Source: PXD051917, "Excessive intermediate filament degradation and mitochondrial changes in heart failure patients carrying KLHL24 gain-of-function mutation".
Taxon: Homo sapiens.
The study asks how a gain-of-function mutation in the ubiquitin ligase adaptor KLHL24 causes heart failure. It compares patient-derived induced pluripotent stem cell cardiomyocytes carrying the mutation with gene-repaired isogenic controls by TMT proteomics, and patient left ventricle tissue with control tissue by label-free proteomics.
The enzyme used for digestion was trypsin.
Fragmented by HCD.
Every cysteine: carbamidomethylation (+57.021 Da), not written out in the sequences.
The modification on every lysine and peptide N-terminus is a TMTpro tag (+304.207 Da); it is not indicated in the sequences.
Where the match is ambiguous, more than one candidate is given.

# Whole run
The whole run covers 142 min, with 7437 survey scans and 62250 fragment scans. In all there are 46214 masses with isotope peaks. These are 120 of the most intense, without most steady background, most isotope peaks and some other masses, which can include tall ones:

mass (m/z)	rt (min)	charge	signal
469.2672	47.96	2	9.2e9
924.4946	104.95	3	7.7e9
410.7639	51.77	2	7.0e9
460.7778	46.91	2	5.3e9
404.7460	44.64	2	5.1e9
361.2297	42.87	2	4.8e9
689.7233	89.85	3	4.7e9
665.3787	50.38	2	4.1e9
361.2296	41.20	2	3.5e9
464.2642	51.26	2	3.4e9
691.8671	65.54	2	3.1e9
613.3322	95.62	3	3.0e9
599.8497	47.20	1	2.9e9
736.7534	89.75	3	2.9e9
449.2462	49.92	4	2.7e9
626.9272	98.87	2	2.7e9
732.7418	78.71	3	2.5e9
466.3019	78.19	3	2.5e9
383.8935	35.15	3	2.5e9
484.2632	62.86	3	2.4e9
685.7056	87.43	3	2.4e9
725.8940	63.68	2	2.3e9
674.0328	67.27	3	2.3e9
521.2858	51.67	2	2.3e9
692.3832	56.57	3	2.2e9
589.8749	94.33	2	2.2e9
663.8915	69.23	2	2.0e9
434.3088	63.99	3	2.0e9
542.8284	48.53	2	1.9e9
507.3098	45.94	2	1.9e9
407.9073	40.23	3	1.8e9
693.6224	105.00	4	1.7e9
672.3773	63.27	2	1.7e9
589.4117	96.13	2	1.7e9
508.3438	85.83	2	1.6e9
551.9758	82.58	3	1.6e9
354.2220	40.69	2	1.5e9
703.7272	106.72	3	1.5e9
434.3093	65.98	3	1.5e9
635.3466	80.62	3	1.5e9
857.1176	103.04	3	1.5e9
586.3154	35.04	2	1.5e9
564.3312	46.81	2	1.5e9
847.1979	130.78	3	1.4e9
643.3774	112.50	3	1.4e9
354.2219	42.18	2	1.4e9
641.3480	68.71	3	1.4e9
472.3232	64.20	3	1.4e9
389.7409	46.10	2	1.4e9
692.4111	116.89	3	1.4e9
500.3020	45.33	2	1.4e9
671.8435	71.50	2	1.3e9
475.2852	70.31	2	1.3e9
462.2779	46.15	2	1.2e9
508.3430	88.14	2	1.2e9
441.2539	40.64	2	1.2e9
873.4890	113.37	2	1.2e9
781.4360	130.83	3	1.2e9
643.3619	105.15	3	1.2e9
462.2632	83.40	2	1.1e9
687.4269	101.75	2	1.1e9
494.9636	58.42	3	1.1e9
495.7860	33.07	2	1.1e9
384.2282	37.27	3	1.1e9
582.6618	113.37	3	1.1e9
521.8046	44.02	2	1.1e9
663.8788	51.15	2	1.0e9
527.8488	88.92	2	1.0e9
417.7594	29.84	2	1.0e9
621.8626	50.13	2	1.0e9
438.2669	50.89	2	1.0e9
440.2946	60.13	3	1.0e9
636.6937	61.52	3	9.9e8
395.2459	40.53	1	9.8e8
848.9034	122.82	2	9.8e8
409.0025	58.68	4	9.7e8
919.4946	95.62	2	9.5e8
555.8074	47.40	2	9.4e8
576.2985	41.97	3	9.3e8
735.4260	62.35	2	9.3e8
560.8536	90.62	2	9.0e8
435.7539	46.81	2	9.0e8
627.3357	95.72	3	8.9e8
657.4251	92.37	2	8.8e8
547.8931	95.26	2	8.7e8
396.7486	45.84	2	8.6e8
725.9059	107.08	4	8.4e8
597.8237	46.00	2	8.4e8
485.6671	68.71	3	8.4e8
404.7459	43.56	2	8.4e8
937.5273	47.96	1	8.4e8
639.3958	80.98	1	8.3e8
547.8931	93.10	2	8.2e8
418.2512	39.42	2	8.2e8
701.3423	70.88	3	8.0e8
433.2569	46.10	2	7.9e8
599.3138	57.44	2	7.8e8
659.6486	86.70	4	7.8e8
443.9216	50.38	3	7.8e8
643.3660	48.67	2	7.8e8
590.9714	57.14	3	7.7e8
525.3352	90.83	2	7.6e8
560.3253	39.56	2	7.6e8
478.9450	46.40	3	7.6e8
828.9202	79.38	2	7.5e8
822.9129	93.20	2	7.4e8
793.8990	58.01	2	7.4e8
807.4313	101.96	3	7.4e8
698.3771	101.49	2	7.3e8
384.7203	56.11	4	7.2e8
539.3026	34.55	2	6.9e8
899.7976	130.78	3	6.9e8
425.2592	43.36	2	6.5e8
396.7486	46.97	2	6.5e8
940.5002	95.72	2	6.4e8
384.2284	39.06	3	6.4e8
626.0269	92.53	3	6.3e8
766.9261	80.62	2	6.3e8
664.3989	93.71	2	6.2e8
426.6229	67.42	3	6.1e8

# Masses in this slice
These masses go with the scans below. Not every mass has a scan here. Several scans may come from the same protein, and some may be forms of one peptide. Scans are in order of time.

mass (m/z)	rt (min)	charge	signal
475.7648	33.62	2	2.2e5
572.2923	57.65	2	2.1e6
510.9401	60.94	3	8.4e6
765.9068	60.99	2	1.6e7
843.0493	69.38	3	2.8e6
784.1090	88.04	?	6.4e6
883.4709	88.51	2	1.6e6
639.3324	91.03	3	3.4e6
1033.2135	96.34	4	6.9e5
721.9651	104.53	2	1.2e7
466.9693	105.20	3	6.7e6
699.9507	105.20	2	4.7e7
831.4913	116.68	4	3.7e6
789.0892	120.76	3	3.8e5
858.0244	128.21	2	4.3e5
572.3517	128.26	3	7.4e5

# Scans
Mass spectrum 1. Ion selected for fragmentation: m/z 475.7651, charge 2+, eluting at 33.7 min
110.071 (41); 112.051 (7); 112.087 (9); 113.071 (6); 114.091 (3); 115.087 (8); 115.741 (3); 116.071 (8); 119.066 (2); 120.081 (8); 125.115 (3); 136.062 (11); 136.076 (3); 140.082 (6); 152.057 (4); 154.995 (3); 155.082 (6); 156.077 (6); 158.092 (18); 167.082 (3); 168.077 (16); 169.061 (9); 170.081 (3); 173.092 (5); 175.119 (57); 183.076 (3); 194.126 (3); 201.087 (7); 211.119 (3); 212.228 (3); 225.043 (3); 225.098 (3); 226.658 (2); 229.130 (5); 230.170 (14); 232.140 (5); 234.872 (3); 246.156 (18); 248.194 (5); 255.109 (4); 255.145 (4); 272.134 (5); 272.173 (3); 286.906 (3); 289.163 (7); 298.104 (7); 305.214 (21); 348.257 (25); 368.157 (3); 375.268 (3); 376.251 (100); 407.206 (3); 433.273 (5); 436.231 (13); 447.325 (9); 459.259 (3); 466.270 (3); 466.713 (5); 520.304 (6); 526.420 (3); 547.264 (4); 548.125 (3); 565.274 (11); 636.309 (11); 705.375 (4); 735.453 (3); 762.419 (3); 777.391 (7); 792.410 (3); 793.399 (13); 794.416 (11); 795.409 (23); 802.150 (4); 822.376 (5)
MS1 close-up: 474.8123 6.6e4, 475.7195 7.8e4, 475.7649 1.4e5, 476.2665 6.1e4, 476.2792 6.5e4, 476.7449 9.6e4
Marked peaks: no assignments
Assignment: unknown

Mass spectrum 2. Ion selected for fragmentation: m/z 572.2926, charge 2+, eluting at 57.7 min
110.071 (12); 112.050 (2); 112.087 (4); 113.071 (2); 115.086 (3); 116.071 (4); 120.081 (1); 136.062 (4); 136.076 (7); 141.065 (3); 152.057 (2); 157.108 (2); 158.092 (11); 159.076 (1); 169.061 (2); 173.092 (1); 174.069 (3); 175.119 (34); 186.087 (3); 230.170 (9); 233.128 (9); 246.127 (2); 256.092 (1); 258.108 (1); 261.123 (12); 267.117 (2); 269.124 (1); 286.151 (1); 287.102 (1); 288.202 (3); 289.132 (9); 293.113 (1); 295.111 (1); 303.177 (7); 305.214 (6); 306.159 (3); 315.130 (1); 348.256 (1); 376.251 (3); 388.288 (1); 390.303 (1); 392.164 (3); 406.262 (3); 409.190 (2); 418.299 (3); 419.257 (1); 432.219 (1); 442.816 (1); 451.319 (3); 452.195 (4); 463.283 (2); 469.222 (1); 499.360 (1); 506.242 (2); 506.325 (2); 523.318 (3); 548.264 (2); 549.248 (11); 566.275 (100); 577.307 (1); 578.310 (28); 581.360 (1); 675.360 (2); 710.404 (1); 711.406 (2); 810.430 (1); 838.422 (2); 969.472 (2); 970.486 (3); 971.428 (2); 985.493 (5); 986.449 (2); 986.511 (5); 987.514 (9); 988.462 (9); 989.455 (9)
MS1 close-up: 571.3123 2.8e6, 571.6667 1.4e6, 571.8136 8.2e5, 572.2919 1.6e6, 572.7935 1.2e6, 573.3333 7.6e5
Marked peaks:
mz,ion
175.119,y1 +R
306.159,y2 +M
469.222,y3 +Y
566.275,y4 +P
406.262,b1 +T
463.283,b2 +G
578.310,b3 +D
675.360,b4 +P
838.422,b5 +Y
969.472,b6 +M
157.108,y1-H2O
158.092,y1-NH3
289.132,y2-NH3
452.195,y3-NH3
548.264,y4-H2O
549.248,y4-NH3
810.430,a5
233.128,int. PY-CO
261.123,int. PY
267.117,int. YM-CO
295.111,int. YM
392.164,int. PYM
112.087,Imm-R-NH3
136.076,Imm-Y
305.214,whole tag
Assignment: TGDPYMR [almost certain, 99%]
Source protein: Gamma-tubulin complex component 3 (TUBGCP3, Q96CW5)

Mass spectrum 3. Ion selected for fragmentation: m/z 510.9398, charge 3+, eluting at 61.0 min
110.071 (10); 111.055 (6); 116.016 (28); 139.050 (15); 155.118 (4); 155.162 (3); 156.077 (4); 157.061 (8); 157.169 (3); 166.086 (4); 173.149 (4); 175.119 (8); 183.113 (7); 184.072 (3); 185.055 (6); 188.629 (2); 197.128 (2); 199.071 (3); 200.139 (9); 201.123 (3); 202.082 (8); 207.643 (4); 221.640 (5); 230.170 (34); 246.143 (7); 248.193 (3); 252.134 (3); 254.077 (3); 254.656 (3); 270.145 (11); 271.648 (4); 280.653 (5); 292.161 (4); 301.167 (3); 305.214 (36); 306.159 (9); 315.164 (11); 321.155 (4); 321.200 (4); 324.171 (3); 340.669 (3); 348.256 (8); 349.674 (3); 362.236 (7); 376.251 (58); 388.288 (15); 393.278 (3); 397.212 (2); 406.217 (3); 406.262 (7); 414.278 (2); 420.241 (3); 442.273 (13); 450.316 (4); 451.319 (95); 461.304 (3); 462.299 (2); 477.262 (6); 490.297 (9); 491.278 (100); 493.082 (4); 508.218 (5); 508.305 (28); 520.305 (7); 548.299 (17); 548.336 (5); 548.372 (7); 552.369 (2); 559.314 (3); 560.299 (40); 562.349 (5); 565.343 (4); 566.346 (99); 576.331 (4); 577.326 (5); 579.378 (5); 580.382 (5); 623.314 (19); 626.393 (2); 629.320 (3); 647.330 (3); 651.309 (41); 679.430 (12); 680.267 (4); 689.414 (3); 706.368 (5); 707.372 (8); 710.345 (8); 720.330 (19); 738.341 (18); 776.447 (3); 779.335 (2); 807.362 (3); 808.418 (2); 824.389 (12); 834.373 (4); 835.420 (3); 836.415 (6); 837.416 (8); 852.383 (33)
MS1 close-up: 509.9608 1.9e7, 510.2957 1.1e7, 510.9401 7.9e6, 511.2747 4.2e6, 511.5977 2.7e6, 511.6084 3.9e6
Marked peaks:
mz,ion
451.319,y1 +K
566.346,y2 +D
679.430,y3 +I
376.251,b1 +A
491.278,b2 +D
651.309,b3 +C
738.341,b4 +S
852.383,b5 +N
548.336,y2-H2O
776.447,y4-NH3
720.330,b4-H2O
834.373,b5-H2O
348.256,a1
623.314,a3
710.345,a4
824.389,a5
184.072,int. SN-H2O
202.082,int. SN
315.164,int. SNI
305.214,whole tag
Assignment: ADCSNIDK [almost certain, 99%]
Source protein: MOB-like protein phocein (MOB4, Q9Y3A3)

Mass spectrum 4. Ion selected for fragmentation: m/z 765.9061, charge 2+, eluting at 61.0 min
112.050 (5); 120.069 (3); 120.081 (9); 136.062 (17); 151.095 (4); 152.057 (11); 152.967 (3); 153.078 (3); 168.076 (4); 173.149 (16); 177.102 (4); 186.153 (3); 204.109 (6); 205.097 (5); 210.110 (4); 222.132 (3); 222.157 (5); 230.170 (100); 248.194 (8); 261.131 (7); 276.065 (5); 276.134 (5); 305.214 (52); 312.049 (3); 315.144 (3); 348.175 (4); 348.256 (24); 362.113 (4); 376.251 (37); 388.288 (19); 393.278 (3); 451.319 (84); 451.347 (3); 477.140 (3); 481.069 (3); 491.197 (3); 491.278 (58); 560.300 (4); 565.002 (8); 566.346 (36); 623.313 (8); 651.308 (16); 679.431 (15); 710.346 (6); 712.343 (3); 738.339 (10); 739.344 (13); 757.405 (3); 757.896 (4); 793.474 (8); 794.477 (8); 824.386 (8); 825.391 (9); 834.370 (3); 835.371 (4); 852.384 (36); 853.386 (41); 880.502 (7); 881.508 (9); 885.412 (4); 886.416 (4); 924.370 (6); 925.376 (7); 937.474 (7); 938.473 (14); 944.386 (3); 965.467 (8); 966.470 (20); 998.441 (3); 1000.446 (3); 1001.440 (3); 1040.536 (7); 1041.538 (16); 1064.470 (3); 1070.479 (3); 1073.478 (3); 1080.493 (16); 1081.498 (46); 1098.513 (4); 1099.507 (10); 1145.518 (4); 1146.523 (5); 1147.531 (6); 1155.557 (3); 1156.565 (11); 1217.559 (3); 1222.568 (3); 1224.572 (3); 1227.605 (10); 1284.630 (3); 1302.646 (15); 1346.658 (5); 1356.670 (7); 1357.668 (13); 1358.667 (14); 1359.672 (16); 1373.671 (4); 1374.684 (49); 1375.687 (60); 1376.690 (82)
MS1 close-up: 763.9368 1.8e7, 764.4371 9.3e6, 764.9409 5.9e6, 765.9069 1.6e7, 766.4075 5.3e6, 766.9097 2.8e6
Same neutral mass as scan 3, in a different charge state and at about the same time. The peaks in common include that scan's b1, b2, b3, b4, b5, y1, y2 and y3.
Marked peaks:
mz,ion
451.319,y1 +K
566.346,y2 +D
679.431,y3 +I
793.474,y4 +N
880.502,y5 +S
1040.536,y6 +C
1155.557,y7 +D
376.251,b1 +A
491.278,b2 +D
651.308,b3 +C
738.339,b4 +S
852.384,b5 +N
965.467,b6 +I
1080.493,b7 +D
834.370,b5-H2O
348.256,a1
623.313,a3
710.346,a4
824.386,a5
937.474,a6
362.113,int. CSN
477.140,int. DCSN
305.214,whole tag
Assignment: ADCSNIDK [almost certain, 99%]
Source protein: MOB-like protein phocein (MOB4, Q9Y3A3)

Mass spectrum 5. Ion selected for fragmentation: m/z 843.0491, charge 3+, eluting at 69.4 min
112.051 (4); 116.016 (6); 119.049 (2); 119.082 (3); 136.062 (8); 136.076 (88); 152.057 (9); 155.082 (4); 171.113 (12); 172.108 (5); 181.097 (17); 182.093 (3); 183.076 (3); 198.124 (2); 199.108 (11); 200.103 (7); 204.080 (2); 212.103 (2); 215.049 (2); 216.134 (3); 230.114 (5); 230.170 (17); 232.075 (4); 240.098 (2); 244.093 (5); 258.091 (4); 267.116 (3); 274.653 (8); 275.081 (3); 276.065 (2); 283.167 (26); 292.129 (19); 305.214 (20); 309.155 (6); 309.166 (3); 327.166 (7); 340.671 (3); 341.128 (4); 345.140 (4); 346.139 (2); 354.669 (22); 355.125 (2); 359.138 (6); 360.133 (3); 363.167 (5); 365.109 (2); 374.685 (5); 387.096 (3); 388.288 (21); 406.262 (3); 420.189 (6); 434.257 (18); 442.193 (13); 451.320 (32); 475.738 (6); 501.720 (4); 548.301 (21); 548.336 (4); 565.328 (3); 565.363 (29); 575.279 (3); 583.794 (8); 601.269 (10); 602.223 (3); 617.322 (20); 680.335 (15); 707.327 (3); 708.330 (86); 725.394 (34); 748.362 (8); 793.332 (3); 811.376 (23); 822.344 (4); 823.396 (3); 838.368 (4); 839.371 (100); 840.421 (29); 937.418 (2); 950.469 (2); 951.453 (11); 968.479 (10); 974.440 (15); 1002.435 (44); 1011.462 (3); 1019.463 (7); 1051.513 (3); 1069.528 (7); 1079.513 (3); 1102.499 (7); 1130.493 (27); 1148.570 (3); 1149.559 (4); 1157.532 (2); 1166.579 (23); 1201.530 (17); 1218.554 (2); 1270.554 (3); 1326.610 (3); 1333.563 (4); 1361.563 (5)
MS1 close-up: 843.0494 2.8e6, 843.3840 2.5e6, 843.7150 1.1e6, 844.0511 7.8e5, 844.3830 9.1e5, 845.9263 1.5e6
Marked peaks:
mz,ion
451.320,y1 +K
565.363,y2 +N
725.394,y3 +C
840.421,y4 +D
968.479,y5 +Q
1069.528,y6 +T
1166.579,y7 +P
583.794,y7++
1326.610,y8 +C
434.257,b1 +E
548.301,b2 +N
708.330,b3 +C
839.371,b4 +M
1002.435,b5 +Y
1130.493,b6 +Q
1201.530,b7 +A
1361.563,b8 +C
548.336,y2-NH3
823.396,y4-NH3
950.469,y5-H2O
951.453,y5-NH3
475.738,y5-H2O++
1051.513,y6-H2O
1148.570,y7-H2O
1149.559,y7-NH3
575.279,y7-NH3++
822.344,b4-NH3
406.262,a1
680.335,a3
811.376,a4
974.440,a5
1102.499,a6
1333.563,a8
171.113,int. PT-CO
172.108,int. QA-CO
181.097,int. PT-H2O
199.108,int. PT
200.103,int. QA
204.080,int. AC-CO
212.103,int. TQ-H2O
230.114,int. TQ
232.075,int. AC
244.093,int. QD
258.091,int. CP
275.081,int. NC
276.065,int. DC
292.129,int. YQ
309.155,int. PTQ-H2O
327.166,int. PTQ
341.128,int. CPT-H2O
345.140,int. TQD
359.138,int. CPT
360.133,int. QAC
363.167,int. YQA
442.193,int. PTQD
602.223,int. PTQDC
136.076,Imm-Y
305.214,whole tag
Assignment: ENCMYQACPTQDCNK [almost certain, 99%]
Source protein: Replication protein A 70 kDa DNA-binding subunit (RPA1, P27694)

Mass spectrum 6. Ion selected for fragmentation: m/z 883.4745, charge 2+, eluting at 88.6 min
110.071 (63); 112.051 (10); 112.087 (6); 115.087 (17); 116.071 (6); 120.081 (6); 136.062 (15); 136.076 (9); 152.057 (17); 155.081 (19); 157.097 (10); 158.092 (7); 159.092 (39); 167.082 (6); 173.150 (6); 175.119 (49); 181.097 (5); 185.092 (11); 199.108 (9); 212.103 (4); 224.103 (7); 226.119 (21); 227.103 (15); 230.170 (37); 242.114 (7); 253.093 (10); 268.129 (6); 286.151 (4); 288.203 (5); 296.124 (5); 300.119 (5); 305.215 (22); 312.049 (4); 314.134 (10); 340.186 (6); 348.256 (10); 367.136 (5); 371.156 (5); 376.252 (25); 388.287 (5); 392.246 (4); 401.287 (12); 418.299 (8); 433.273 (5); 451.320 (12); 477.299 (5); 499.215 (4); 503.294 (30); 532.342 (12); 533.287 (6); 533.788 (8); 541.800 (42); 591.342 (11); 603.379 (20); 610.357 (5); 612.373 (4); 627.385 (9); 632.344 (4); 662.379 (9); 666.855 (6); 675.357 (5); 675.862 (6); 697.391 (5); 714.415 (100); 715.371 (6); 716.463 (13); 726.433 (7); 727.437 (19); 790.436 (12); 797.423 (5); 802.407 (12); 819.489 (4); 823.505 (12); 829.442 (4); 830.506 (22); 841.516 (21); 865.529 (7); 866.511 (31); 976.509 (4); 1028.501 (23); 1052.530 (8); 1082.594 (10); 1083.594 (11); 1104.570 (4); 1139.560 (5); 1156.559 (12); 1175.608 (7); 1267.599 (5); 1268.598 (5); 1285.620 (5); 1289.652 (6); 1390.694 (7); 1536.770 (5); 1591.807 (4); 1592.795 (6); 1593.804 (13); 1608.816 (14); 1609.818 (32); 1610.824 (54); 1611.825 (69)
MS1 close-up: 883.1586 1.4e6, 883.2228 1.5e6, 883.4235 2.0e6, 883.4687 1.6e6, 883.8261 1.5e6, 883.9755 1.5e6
Marked peaks:
mz,ion
175.119,y1 +R
288.203,y2 +L
401.287,y3 +I
627.385,y5 +PE
714.415,y6 +S
829.442,y7 +D
976.509,y8 +F
1104.570,y9 +Q
1175.608,y10 +A
1289.652,y11 +N
1390.694,y12 +T
376.252,b1 +A
477.299,b2 +T
591.342,b3 +N
662.379,b4 +A
790.436,b5 +Q
1052.530,b7 +FD
1139.560,b8 +S
158.092,y1-NH3
610.357,y5-NH3
697.391,y6-NH3
348.256,a1
296.124,int. SPE-H2O
300.119,int. DSP
314.134,int. SPE
340.186,int. PEI
112.087,Imm-R-NH3
120.081,Imm-F
305.215,whole tag
Assignment: ATNAQFDSPEILR [almost certain, 99%]
Source protein: Gamma-tubulin complex component 3 (TUBGCP3, Q96CW5)
Apparently also in the isolation window: LNALNHDPTSPQWGPGPSGEQPMEGSHQGAPESPDSLQR [z=5] - y4 503.294, b2 532.342, b3 603.379, y6 715.371, b4 716.463, y7 802.407, b5 830.506, y9 1028.501, b7 1082.594, y11 1156.559

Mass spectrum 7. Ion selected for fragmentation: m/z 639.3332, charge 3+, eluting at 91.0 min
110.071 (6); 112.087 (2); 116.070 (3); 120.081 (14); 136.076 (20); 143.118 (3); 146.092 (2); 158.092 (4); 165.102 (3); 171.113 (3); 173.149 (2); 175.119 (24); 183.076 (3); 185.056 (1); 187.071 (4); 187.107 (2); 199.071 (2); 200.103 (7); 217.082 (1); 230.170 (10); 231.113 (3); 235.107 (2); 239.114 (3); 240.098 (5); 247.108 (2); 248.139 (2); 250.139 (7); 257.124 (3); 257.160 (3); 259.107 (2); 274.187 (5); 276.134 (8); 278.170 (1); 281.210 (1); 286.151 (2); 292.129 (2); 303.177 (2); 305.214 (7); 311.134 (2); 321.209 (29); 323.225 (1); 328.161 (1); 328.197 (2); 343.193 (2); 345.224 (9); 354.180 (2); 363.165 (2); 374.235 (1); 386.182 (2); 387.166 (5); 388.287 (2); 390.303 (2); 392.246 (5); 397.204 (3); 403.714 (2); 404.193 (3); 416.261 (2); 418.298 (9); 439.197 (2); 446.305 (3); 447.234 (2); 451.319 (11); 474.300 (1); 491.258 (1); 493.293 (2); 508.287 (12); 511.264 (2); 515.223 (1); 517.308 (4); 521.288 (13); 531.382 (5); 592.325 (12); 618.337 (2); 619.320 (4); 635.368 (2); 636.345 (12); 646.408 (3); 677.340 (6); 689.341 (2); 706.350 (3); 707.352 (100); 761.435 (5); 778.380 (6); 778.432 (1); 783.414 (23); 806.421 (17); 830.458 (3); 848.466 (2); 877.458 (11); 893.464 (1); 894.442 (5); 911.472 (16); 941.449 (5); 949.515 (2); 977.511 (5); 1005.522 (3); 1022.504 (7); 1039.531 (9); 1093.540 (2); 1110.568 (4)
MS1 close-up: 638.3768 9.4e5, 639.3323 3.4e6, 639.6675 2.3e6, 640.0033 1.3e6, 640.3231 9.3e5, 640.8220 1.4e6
Marked peaks:
mz,ion
175.119,y1 +R
274.187,y2 +V
345.224,y3 +A
508.287,y4 +Y
636.345,y5 +Q
783.414,y6 +F
911.472,y7 +Q
1039.531,y8 +Q
1110.568,y9 +A
392.246,b1 +S
521.288,b2 +E
592.325,b3 +A
707.352,b4 +D
806.421,b5 +V
877.458,b6 +A
1005.522,b7 +Q
158.092,y1-NH3
257.160,y2-NH3
328.197,y3-NH3
491.258,y4-NH3
619.320,y5-NH3
894.442,y7-NH3
1022.504,y8-NH3
1093.540,y9-NH3
689.341,b4-H2O
493.293,a2
143.118,int. VA-CO
171.113,int. VA
187.071,int. AD
200.103,int. AQ
235.107,int. YA
248.139,int. QF-CO
257.124,int. QQ
276.134,int. QF
292.129,int. QY
328.161,int. AQQ
363.165,int. QYA
404.193,int. QQF
439.197,int. FQY
112.087,Imm-R-NH3
120.081,Imm-F
136.076,Imm-Y
305.214,whole tag
Assignment: SEADVAQQFQYAVR [almost certain, 99%]
Source protein: Gamma-tubulin complex component 3 (TUBGCP3, Q96CW5)

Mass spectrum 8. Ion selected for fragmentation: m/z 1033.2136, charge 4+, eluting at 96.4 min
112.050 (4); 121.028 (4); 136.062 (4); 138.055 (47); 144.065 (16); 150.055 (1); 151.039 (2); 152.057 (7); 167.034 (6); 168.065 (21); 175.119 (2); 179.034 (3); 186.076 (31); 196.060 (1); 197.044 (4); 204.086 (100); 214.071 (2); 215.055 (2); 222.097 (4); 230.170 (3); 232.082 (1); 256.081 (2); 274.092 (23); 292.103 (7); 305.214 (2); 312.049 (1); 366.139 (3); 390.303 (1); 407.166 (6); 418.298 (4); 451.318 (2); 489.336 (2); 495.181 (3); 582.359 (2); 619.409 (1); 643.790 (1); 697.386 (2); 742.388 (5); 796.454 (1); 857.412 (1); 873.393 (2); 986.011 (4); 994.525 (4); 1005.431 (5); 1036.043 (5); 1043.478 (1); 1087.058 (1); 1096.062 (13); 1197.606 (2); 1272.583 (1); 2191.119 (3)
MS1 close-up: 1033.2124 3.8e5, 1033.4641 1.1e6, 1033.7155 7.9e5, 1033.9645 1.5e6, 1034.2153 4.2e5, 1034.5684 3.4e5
Marked peaks:
mz,ion
175.119,y1 +R
742.388,y5
857.412,y6 +D
1043.478,y8 +GE
1272.583,y10 +TQ
418.298,b1 +L
489.336,b2 +A
390.303,a1
138.055,oxonium HexNAc fragment
144.065,oxonium HexNAc fragment
168.065,oxonium HexNAc-2H2O
186.076,oxonium HexNAc-H2O
204.086,oxonium HexNAc
274.092,oxonium NeuAc-H2O
292.103,oxonium NeuAc
366.139,oxonium HexHexNAc
994.525,Y0++
1096.062,Y1++
1197.606,Y2++
2191.119,Y1
305.214,whole tag
Assignment: LANLTQGEDQYYLR plus an N-glycan near 2142 Da; its composition is open [highly likely, 90%]
Source protein: Clusterin (CLU, P10909)

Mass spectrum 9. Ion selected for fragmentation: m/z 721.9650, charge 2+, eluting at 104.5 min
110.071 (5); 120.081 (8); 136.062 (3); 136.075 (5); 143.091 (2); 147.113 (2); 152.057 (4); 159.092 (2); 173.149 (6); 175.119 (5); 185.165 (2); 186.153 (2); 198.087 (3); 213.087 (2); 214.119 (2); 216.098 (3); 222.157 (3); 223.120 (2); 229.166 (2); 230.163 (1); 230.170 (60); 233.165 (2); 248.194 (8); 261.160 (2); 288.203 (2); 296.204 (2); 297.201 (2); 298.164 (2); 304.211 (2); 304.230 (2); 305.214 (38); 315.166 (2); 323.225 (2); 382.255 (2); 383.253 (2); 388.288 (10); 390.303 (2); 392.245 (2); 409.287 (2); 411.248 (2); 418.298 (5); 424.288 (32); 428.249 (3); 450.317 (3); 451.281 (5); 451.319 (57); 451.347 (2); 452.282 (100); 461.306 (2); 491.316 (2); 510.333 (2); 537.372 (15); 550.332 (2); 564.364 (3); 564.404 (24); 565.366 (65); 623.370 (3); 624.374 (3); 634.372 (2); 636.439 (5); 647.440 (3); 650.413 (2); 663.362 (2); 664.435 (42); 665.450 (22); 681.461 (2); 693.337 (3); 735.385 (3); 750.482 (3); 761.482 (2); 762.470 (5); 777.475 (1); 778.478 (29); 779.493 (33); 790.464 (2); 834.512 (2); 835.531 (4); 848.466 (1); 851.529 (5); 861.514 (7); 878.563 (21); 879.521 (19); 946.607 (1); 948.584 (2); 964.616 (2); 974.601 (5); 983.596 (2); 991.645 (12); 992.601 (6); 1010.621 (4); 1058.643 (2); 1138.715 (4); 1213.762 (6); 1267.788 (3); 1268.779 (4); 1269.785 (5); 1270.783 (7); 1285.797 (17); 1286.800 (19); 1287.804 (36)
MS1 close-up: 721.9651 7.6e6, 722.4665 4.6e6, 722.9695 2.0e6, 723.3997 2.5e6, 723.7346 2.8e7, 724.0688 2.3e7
Marked peaks:
mz,ion
451.319,y1 +K
564.404,y2 +L
665.450,y3 +T
779.493,y4 +N
878.563,y5 +V
991.645,y6 +I
452.282,b1 +F
565.366,b2 +I
664.435,b3 +V
778.478,b4 +N
879.521,b5 +T
992.601,b6 +L
647.440,y3-H2O
761.482,y4-H2O
762.470,y4-NH3
861.514,b5-H2O
974.601,b6-H2O
424.288,a1
537.372,a2
636.439,a3
750.482,a4
851.529,a5
964.616,a6
198.087,int. NT-H2O
214.119,int. VN
216.098,int. NT
315.166,int. VNT
428.249,int. IVNT
120.081,Imm-F
305.214,whole tag
Assignment: FIVNTLK [about even, 60%]; FLVNTLK [about even, 40%]
Source protein: Replication protein A 70 kDa DNA-binding subunit (RPA1, P27694) (or a close relative)

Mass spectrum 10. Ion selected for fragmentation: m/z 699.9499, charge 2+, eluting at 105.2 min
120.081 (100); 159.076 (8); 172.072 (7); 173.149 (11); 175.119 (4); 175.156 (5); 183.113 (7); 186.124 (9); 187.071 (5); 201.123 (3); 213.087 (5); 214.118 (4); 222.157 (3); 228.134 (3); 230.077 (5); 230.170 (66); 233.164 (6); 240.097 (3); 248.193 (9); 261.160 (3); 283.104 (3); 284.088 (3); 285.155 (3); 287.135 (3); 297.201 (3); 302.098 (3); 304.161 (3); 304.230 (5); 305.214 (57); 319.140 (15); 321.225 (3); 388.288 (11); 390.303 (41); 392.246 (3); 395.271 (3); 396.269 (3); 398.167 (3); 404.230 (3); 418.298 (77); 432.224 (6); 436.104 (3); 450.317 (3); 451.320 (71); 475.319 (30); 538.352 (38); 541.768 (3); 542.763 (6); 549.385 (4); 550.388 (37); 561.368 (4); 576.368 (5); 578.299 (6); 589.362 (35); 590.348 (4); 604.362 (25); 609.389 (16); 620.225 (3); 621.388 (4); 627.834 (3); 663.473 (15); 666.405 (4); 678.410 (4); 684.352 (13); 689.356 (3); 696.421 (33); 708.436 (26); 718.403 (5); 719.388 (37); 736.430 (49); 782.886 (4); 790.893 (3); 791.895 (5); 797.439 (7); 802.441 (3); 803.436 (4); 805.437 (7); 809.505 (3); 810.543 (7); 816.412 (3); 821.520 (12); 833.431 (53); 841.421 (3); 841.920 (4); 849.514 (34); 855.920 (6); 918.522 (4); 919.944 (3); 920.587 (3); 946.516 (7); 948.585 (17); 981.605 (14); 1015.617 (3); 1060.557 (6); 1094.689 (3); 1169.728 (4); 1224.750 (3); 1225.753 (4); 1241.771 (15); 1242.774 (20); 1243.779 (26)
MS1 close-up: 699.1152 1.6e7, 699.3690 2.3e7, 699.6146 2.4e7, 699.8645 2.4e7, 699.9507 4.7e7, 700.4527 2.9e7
Marked peaks:
mz,ion
451.320,y1 +K
550.388,y2 +V
663.473,y3 +I
810.543,y4 +F
981.605,y6 +GN
418.298,b1 +I
475.319,b2 +G
589.362,b3 +N
736.430,b4 +F
849.514,b5 +I
948.585,b6 +V
390.303,a1
561.368,a3
708.436,a4
821.520,a5
920.587,a6
172.072,int. GN
233.164,int. FI-CO
261.160,int. FI
319.140,int. GNF
432.224,int. GNFI
120.081,Imm-F
305.214,whole tag
Assignment: IGNFIVK [almost certain, 99%]
Source protein: Sorbitol dehydrogenase (SORD, Q00796)

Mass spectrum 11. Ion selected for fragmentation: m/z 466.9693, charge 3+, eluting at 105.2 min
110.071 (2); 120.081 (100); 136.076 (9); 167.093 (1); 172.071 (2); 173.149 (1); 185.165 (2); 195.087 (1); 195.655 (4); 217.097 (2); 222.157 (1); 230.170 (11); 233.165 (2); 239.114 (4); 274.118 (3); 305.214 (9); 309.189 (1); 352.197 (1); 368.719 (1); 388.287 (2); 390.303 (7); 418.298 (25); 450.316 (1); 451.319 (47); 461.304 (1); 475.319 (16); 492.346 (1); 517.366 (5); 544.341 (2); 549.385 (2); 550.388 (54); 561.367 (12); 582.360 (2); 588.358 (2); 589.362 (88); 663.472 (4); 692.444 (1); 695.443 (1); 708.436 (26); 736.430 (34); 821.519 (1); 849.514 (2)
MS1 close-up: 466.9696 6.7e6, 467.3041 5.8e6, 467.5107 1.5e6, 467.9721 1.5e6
Same neutral mass as scan 10, in a different charge state and at about the same time. The peaks in common include that scan's b1, b2, b3, b4, b5, y1, y2 and y3.
Marked peaks:
mz,ion
451.319,y1 +K
550.388,y2 +V
663.472,y3 +I
418.298,b1 +I
475.319,b2 +G
589.362,b3 +N
736.430,b4 +F
849.514,b5 +I
390.303,a1
561.367,a3
708.436,a4
821.519,a5
172.071,int. GN
120.081,Imm-F
305.214,whole tag
Assignment: IGNFIVK [almost certain, 99%]
Source protein: Sorbitol dehydrogenase (SORD, Q00796)

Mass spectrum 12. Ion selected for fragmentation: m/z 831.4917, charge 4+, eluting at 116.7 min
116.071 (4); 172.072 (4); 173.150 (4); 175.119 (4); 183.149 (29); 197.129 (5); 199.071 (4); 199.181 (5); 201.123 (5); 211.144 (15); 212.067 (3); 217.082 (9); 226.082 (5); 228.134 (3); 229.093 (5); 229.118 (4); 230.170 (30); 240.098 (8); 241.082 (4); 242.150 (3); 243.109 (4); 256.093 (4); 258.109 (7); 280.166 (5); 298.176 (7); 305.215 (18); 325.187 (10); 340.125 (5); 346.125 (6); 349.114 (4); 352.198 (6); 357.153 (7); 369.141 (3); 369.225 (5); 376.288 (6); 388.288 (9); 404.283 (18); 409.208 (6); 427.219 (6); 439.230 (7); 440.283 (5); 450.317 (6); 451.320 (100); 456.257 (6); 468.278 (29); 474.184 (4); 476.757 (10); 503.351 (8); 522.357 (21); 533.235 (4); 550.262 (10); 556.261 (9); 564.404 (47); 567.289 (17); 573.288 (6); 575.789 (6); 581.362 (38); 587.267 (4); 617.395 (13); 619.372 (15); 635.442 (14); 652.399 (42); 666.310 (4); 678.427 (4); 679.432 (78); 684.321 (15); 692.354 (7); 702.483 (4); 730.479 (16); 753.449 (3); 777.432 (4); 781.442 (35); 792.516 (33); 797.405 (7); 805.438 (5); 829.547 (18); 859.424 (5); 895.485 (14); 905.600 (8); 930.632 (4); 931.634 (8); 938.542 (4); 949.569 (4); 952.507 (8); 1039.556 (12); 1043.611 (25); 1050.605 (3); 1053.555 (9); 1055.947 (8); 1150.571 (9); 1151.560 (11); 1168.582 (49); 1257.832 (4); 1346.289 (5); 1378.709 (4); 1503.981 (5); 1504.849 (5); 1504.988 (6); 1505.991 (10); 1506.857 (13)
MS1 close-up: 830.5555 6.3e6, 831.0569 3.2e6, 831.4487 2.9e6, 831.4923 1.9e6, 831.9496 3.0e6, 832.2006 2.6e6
Marked peaks:
mz,ion
175.119,y1 +R
369.225,y3 +PP
456.257,y4 +S
1039.556,y10
938.542,y17++
1043.611,y19++ +PI
949.569,y23+++
692.354,b4
805.438,b5 +I
619.372,b6++ +K
352.198,y3-NH3
439.230,y4-NH3
305.215,whole tag
Assignment: GDTNIKPILQVINIRPITTGNSPPR [highly likely, 90%]
Source protein: Replication protein A 70 kDa DNA-binding subunit (RPA1, P27694)
Apparently also in the isolation window: VVNIVPVIAK [z=2] - y1 451.320, b2 503.351, y2 522.357, b3 617.395, y3 635.442, b4 730.479, b5 829.547, y6 930.632

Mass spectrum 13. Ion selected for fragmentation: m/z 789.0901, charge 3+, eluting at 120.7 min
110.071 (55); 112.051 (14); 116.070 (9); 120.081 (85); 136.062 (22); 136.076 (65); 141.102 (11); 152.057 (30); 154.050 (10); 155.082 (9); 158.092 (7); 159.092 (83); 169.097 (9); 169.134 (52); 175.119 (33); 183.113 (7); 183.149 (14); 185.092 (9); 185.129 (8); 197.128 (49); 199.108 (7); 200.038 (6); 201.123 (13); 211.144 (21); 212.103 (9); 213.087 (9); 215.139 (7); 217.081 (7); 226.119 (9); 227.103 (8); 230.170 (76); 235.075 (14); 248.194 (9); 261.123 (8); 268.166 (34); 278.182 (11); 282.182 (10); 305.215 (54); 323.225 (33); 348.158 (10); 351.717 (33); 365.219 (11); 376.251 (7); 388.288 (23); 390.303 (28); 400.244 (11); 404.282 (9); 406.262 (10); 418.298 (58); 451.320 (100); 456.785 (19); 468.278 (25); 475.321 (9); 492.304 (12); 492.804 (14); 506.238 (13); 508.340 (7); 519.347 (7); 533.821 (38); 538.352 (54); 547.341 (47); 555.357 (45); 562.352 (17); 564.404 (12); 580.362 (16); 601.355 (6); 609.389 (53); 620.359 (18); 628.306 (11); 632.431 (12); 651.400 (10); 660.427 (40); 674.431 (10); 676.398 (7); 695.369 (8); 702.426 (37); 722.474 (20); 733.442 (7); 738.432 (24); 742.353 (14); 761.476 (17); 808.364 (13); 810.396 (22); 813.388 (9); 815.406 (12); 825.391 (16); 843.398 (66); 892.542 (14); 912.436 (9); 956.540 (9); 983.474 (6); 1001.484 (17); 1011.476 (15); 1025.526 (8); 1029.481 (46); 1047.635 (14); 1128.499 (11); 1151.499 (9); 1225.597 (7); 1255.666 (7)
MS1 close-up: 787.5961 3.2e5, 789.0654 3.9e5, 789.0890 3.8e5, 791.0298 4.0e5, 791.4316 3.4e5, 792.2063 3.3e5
Marked peaks:
mz,ion
451.320,y1 +K
538.352,y2 +S
609.389,y3 +A
722.474,y4 +L
956.540,y6 +SM[Oxidation]
468.278,b1 +Y
628.306,b2 +C
742.353,b3 +N
843.398,b4 +T
1029.481,b5 +W
1225.597,b7 +PV
892.542,y6-CH4SO
825.391,b4-H2O
1011.476,b5-H2O
815.406,a4
1001.484,a5
268.166,int. PVA
348.158,int. ISM[Oxidation]
136.076,Imm-Y
159.092,Imm-W
305.215,whole tag
Assignment: YCNTWPVAISM[Oxidation]LASK [almost certain, 99%]
Source protein: Sorbitol dehydrogenase (SORD, Q00796)

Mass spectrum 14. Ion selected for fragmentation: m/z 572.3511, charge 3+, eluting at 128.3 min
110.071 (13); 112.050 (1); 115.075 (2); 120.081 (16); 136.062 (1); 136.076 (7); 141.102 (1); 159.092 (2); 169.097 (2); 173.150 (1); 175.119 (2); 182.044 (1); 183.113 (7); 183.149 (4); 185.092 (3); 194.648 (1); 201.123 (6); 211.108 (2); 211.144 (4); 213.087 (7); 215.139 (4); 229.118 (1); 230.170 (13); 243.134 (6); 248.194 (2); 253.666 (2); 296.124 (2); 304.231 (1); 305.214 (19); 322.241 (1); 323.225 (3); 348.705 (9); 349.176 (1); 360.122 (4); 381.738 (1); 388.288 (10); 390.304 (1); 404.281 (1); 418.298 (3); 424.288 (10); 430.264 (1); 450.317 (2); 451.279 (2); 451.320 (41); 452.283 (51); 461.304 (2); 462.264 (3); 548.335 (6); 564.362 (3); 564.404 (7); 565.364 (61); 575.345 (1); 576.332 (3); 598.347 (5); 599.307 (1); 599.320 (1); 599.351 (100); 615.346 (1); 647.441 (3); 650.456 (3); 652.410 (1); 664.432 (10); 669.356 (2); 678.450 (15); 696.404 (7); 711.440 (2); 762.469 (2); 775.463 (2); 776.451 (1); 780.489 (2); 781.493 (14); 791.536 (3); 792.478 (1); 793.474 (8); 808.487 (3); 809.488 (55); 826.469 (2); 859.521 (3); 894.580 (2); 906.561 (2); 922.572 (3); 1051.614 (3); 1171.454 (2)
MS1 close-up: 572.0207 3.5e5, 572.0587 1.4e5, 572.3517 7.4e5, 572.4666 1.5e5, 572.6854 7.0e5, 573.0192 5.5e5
Marked peaks:
mz,ion
451.320,y1 +K
565.364,y2 +N
664.432,y3 +V
793.474,y4 +E
906.561,y5 +I
452.283,b1 +F
599.351,b2 +F
696.404,b3 +P
809.488,b4 +L
922.572,b5 +I
1051.614,b6 +E
548.335,y2-NH3
775.463,y4-H2O
776.451,y4-NH3
424.288,a1
781.493,a4
894.580,a5
183.149,int. PL-CO
201.123,int. EV-CO
211.108,int. EV-H2O
211.144,int. PL
215.139,int. IE-CO
229.118,int. EV
243.134,int. IE
120.081,Imm-F
305.214,whole tag
Assignment: FFPLIEVNK [almost certain, 99%]
Source protein: Replication protein A 70 kDa DNA-binding subunit (RPA1, P27694)

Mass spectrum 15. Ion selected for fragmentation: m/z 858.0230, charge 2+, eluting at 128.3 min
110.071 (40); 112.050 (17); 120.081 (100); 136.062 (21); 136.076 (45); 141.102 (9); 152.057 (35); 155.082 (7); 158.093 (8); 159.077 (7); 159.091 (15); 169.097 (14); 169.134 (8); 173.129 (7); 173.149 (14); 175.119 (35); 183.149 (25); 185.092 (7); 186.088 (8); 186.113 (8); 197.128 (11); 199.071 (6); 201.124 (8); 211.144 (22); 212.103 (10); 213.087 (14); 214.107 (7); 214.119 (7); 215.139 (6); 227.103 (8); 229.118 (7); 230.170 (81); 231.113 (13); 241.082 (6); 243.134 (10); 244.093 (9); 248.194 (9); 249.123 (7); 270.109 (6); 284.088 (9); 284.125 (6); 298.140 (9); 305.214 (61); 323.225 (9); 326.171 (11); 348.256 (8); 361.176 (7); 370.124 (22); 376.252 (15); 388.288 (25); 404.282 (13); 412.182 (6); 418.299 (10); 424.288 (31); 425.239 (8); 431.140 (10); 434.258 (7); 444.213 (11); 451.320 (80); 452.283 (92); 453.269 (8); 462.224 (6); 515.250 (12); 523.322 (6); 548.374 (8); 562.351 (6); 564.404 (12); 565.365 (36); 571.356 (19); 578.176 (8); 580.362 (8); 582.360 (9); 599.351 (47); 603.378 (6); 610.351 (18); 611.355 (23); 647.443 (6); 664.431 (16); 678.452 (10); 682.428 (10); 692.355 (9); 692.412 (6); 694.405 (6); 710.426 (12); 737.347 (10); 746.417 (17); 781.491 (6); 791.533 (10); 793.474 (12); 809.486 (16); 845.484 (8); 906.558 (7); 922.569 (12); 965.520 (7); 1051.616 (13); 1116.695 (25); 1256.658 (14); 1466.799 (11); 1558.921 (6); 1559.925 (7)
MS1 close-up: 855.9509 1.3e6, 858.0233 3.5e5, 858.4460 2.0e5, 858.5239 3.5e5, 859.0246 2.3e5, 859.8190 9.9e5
The same neutral mass as scan 14, at another charge and at about the same time. The peaks in common include scan 14's b4, b5, b6, y1, y2, y3, y4 and y5.
Marked peaks:
mz,ion
451.320,y1 +K
565.365,y2 +N
664.431,y3 +V
793.474,y4 +E
906.558,y5 +I
1116.695,y7 +PL
452.283,b1 +F
599.351,b2 +F
809.486,b4 +PL
922.569,b5 +I
1051.616,b6 +E
424.288,a1
571.356,a2
781.491,a4
453.269,int. PLIE
120.081,Imm-F
305.214,whole tag
Assignment: FFPLIEVNK [almost certain, 99%]
Source protein: Replication protein A 70 kDa DNA-binding subunit (RPA1, P27694)

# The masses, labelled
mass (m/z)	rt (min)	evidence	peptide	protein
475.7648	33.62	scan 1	unknown	-
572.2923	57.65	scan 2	TGDPYMR	TUBGCP3
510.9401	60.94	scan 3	ADCSNIDK	MOB4
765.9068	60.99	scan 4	ADCSNIDK	MOB4
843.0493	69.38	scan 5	ENCMYQACPTQDCNK	RPA1
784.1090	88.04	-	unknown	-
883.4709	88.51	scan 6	ATNAQFDSPEILR	TUBGCP3
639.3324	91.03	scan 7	SEADVAQQFQYAVR	TUBGCP3
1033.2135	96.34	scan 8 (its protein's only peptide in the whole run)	LANLTQGEDQYYLR, glycosylated (about 2142 Da of glycan, composition uncertain)	CLU (rests on one peptide)
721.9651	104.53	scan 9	FIVNTLK (I or L uncertain)	RPA1 (or a close relative)
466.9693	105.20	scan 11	IGNFIVK	SORD
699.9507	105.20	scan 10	IGNFIVK	SORD
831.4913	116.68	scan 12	GDTNIKPILQVINIRPITTGNSPPR	RPA1
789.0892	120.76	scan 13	YCNTWPVAISM[Oxidation]LASK	SORD
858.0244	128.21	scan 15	FFPLIEVNK	RPA1
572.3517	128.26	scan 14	FFPLIEVNK	RPA1

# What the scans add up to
- Scans 2, 6 and 7: 3 peptides of Gamma-tubulin complex component 3 (TUBGCP3, Q96CW5). These scans cover residues 24-37, 406-412 and 607-619 of its 907 residues.
- Scans 5, 9, 12, 14 and 15: 4 peptides of Replication protein A 70 kDa DNA-binding subunit (RPA1, P27694). These scans cover residues 17-41, 82-88, 245-253 and 474-488 of its 616 residues. 1 of the peptides could also come from a close relative.
- Scans 10, 11 and 13: 2 peptides of Sorbitol dehydrogenase (SORD, Q00796). These scans cover residues 57-63 and 300-314 of its 357 residues.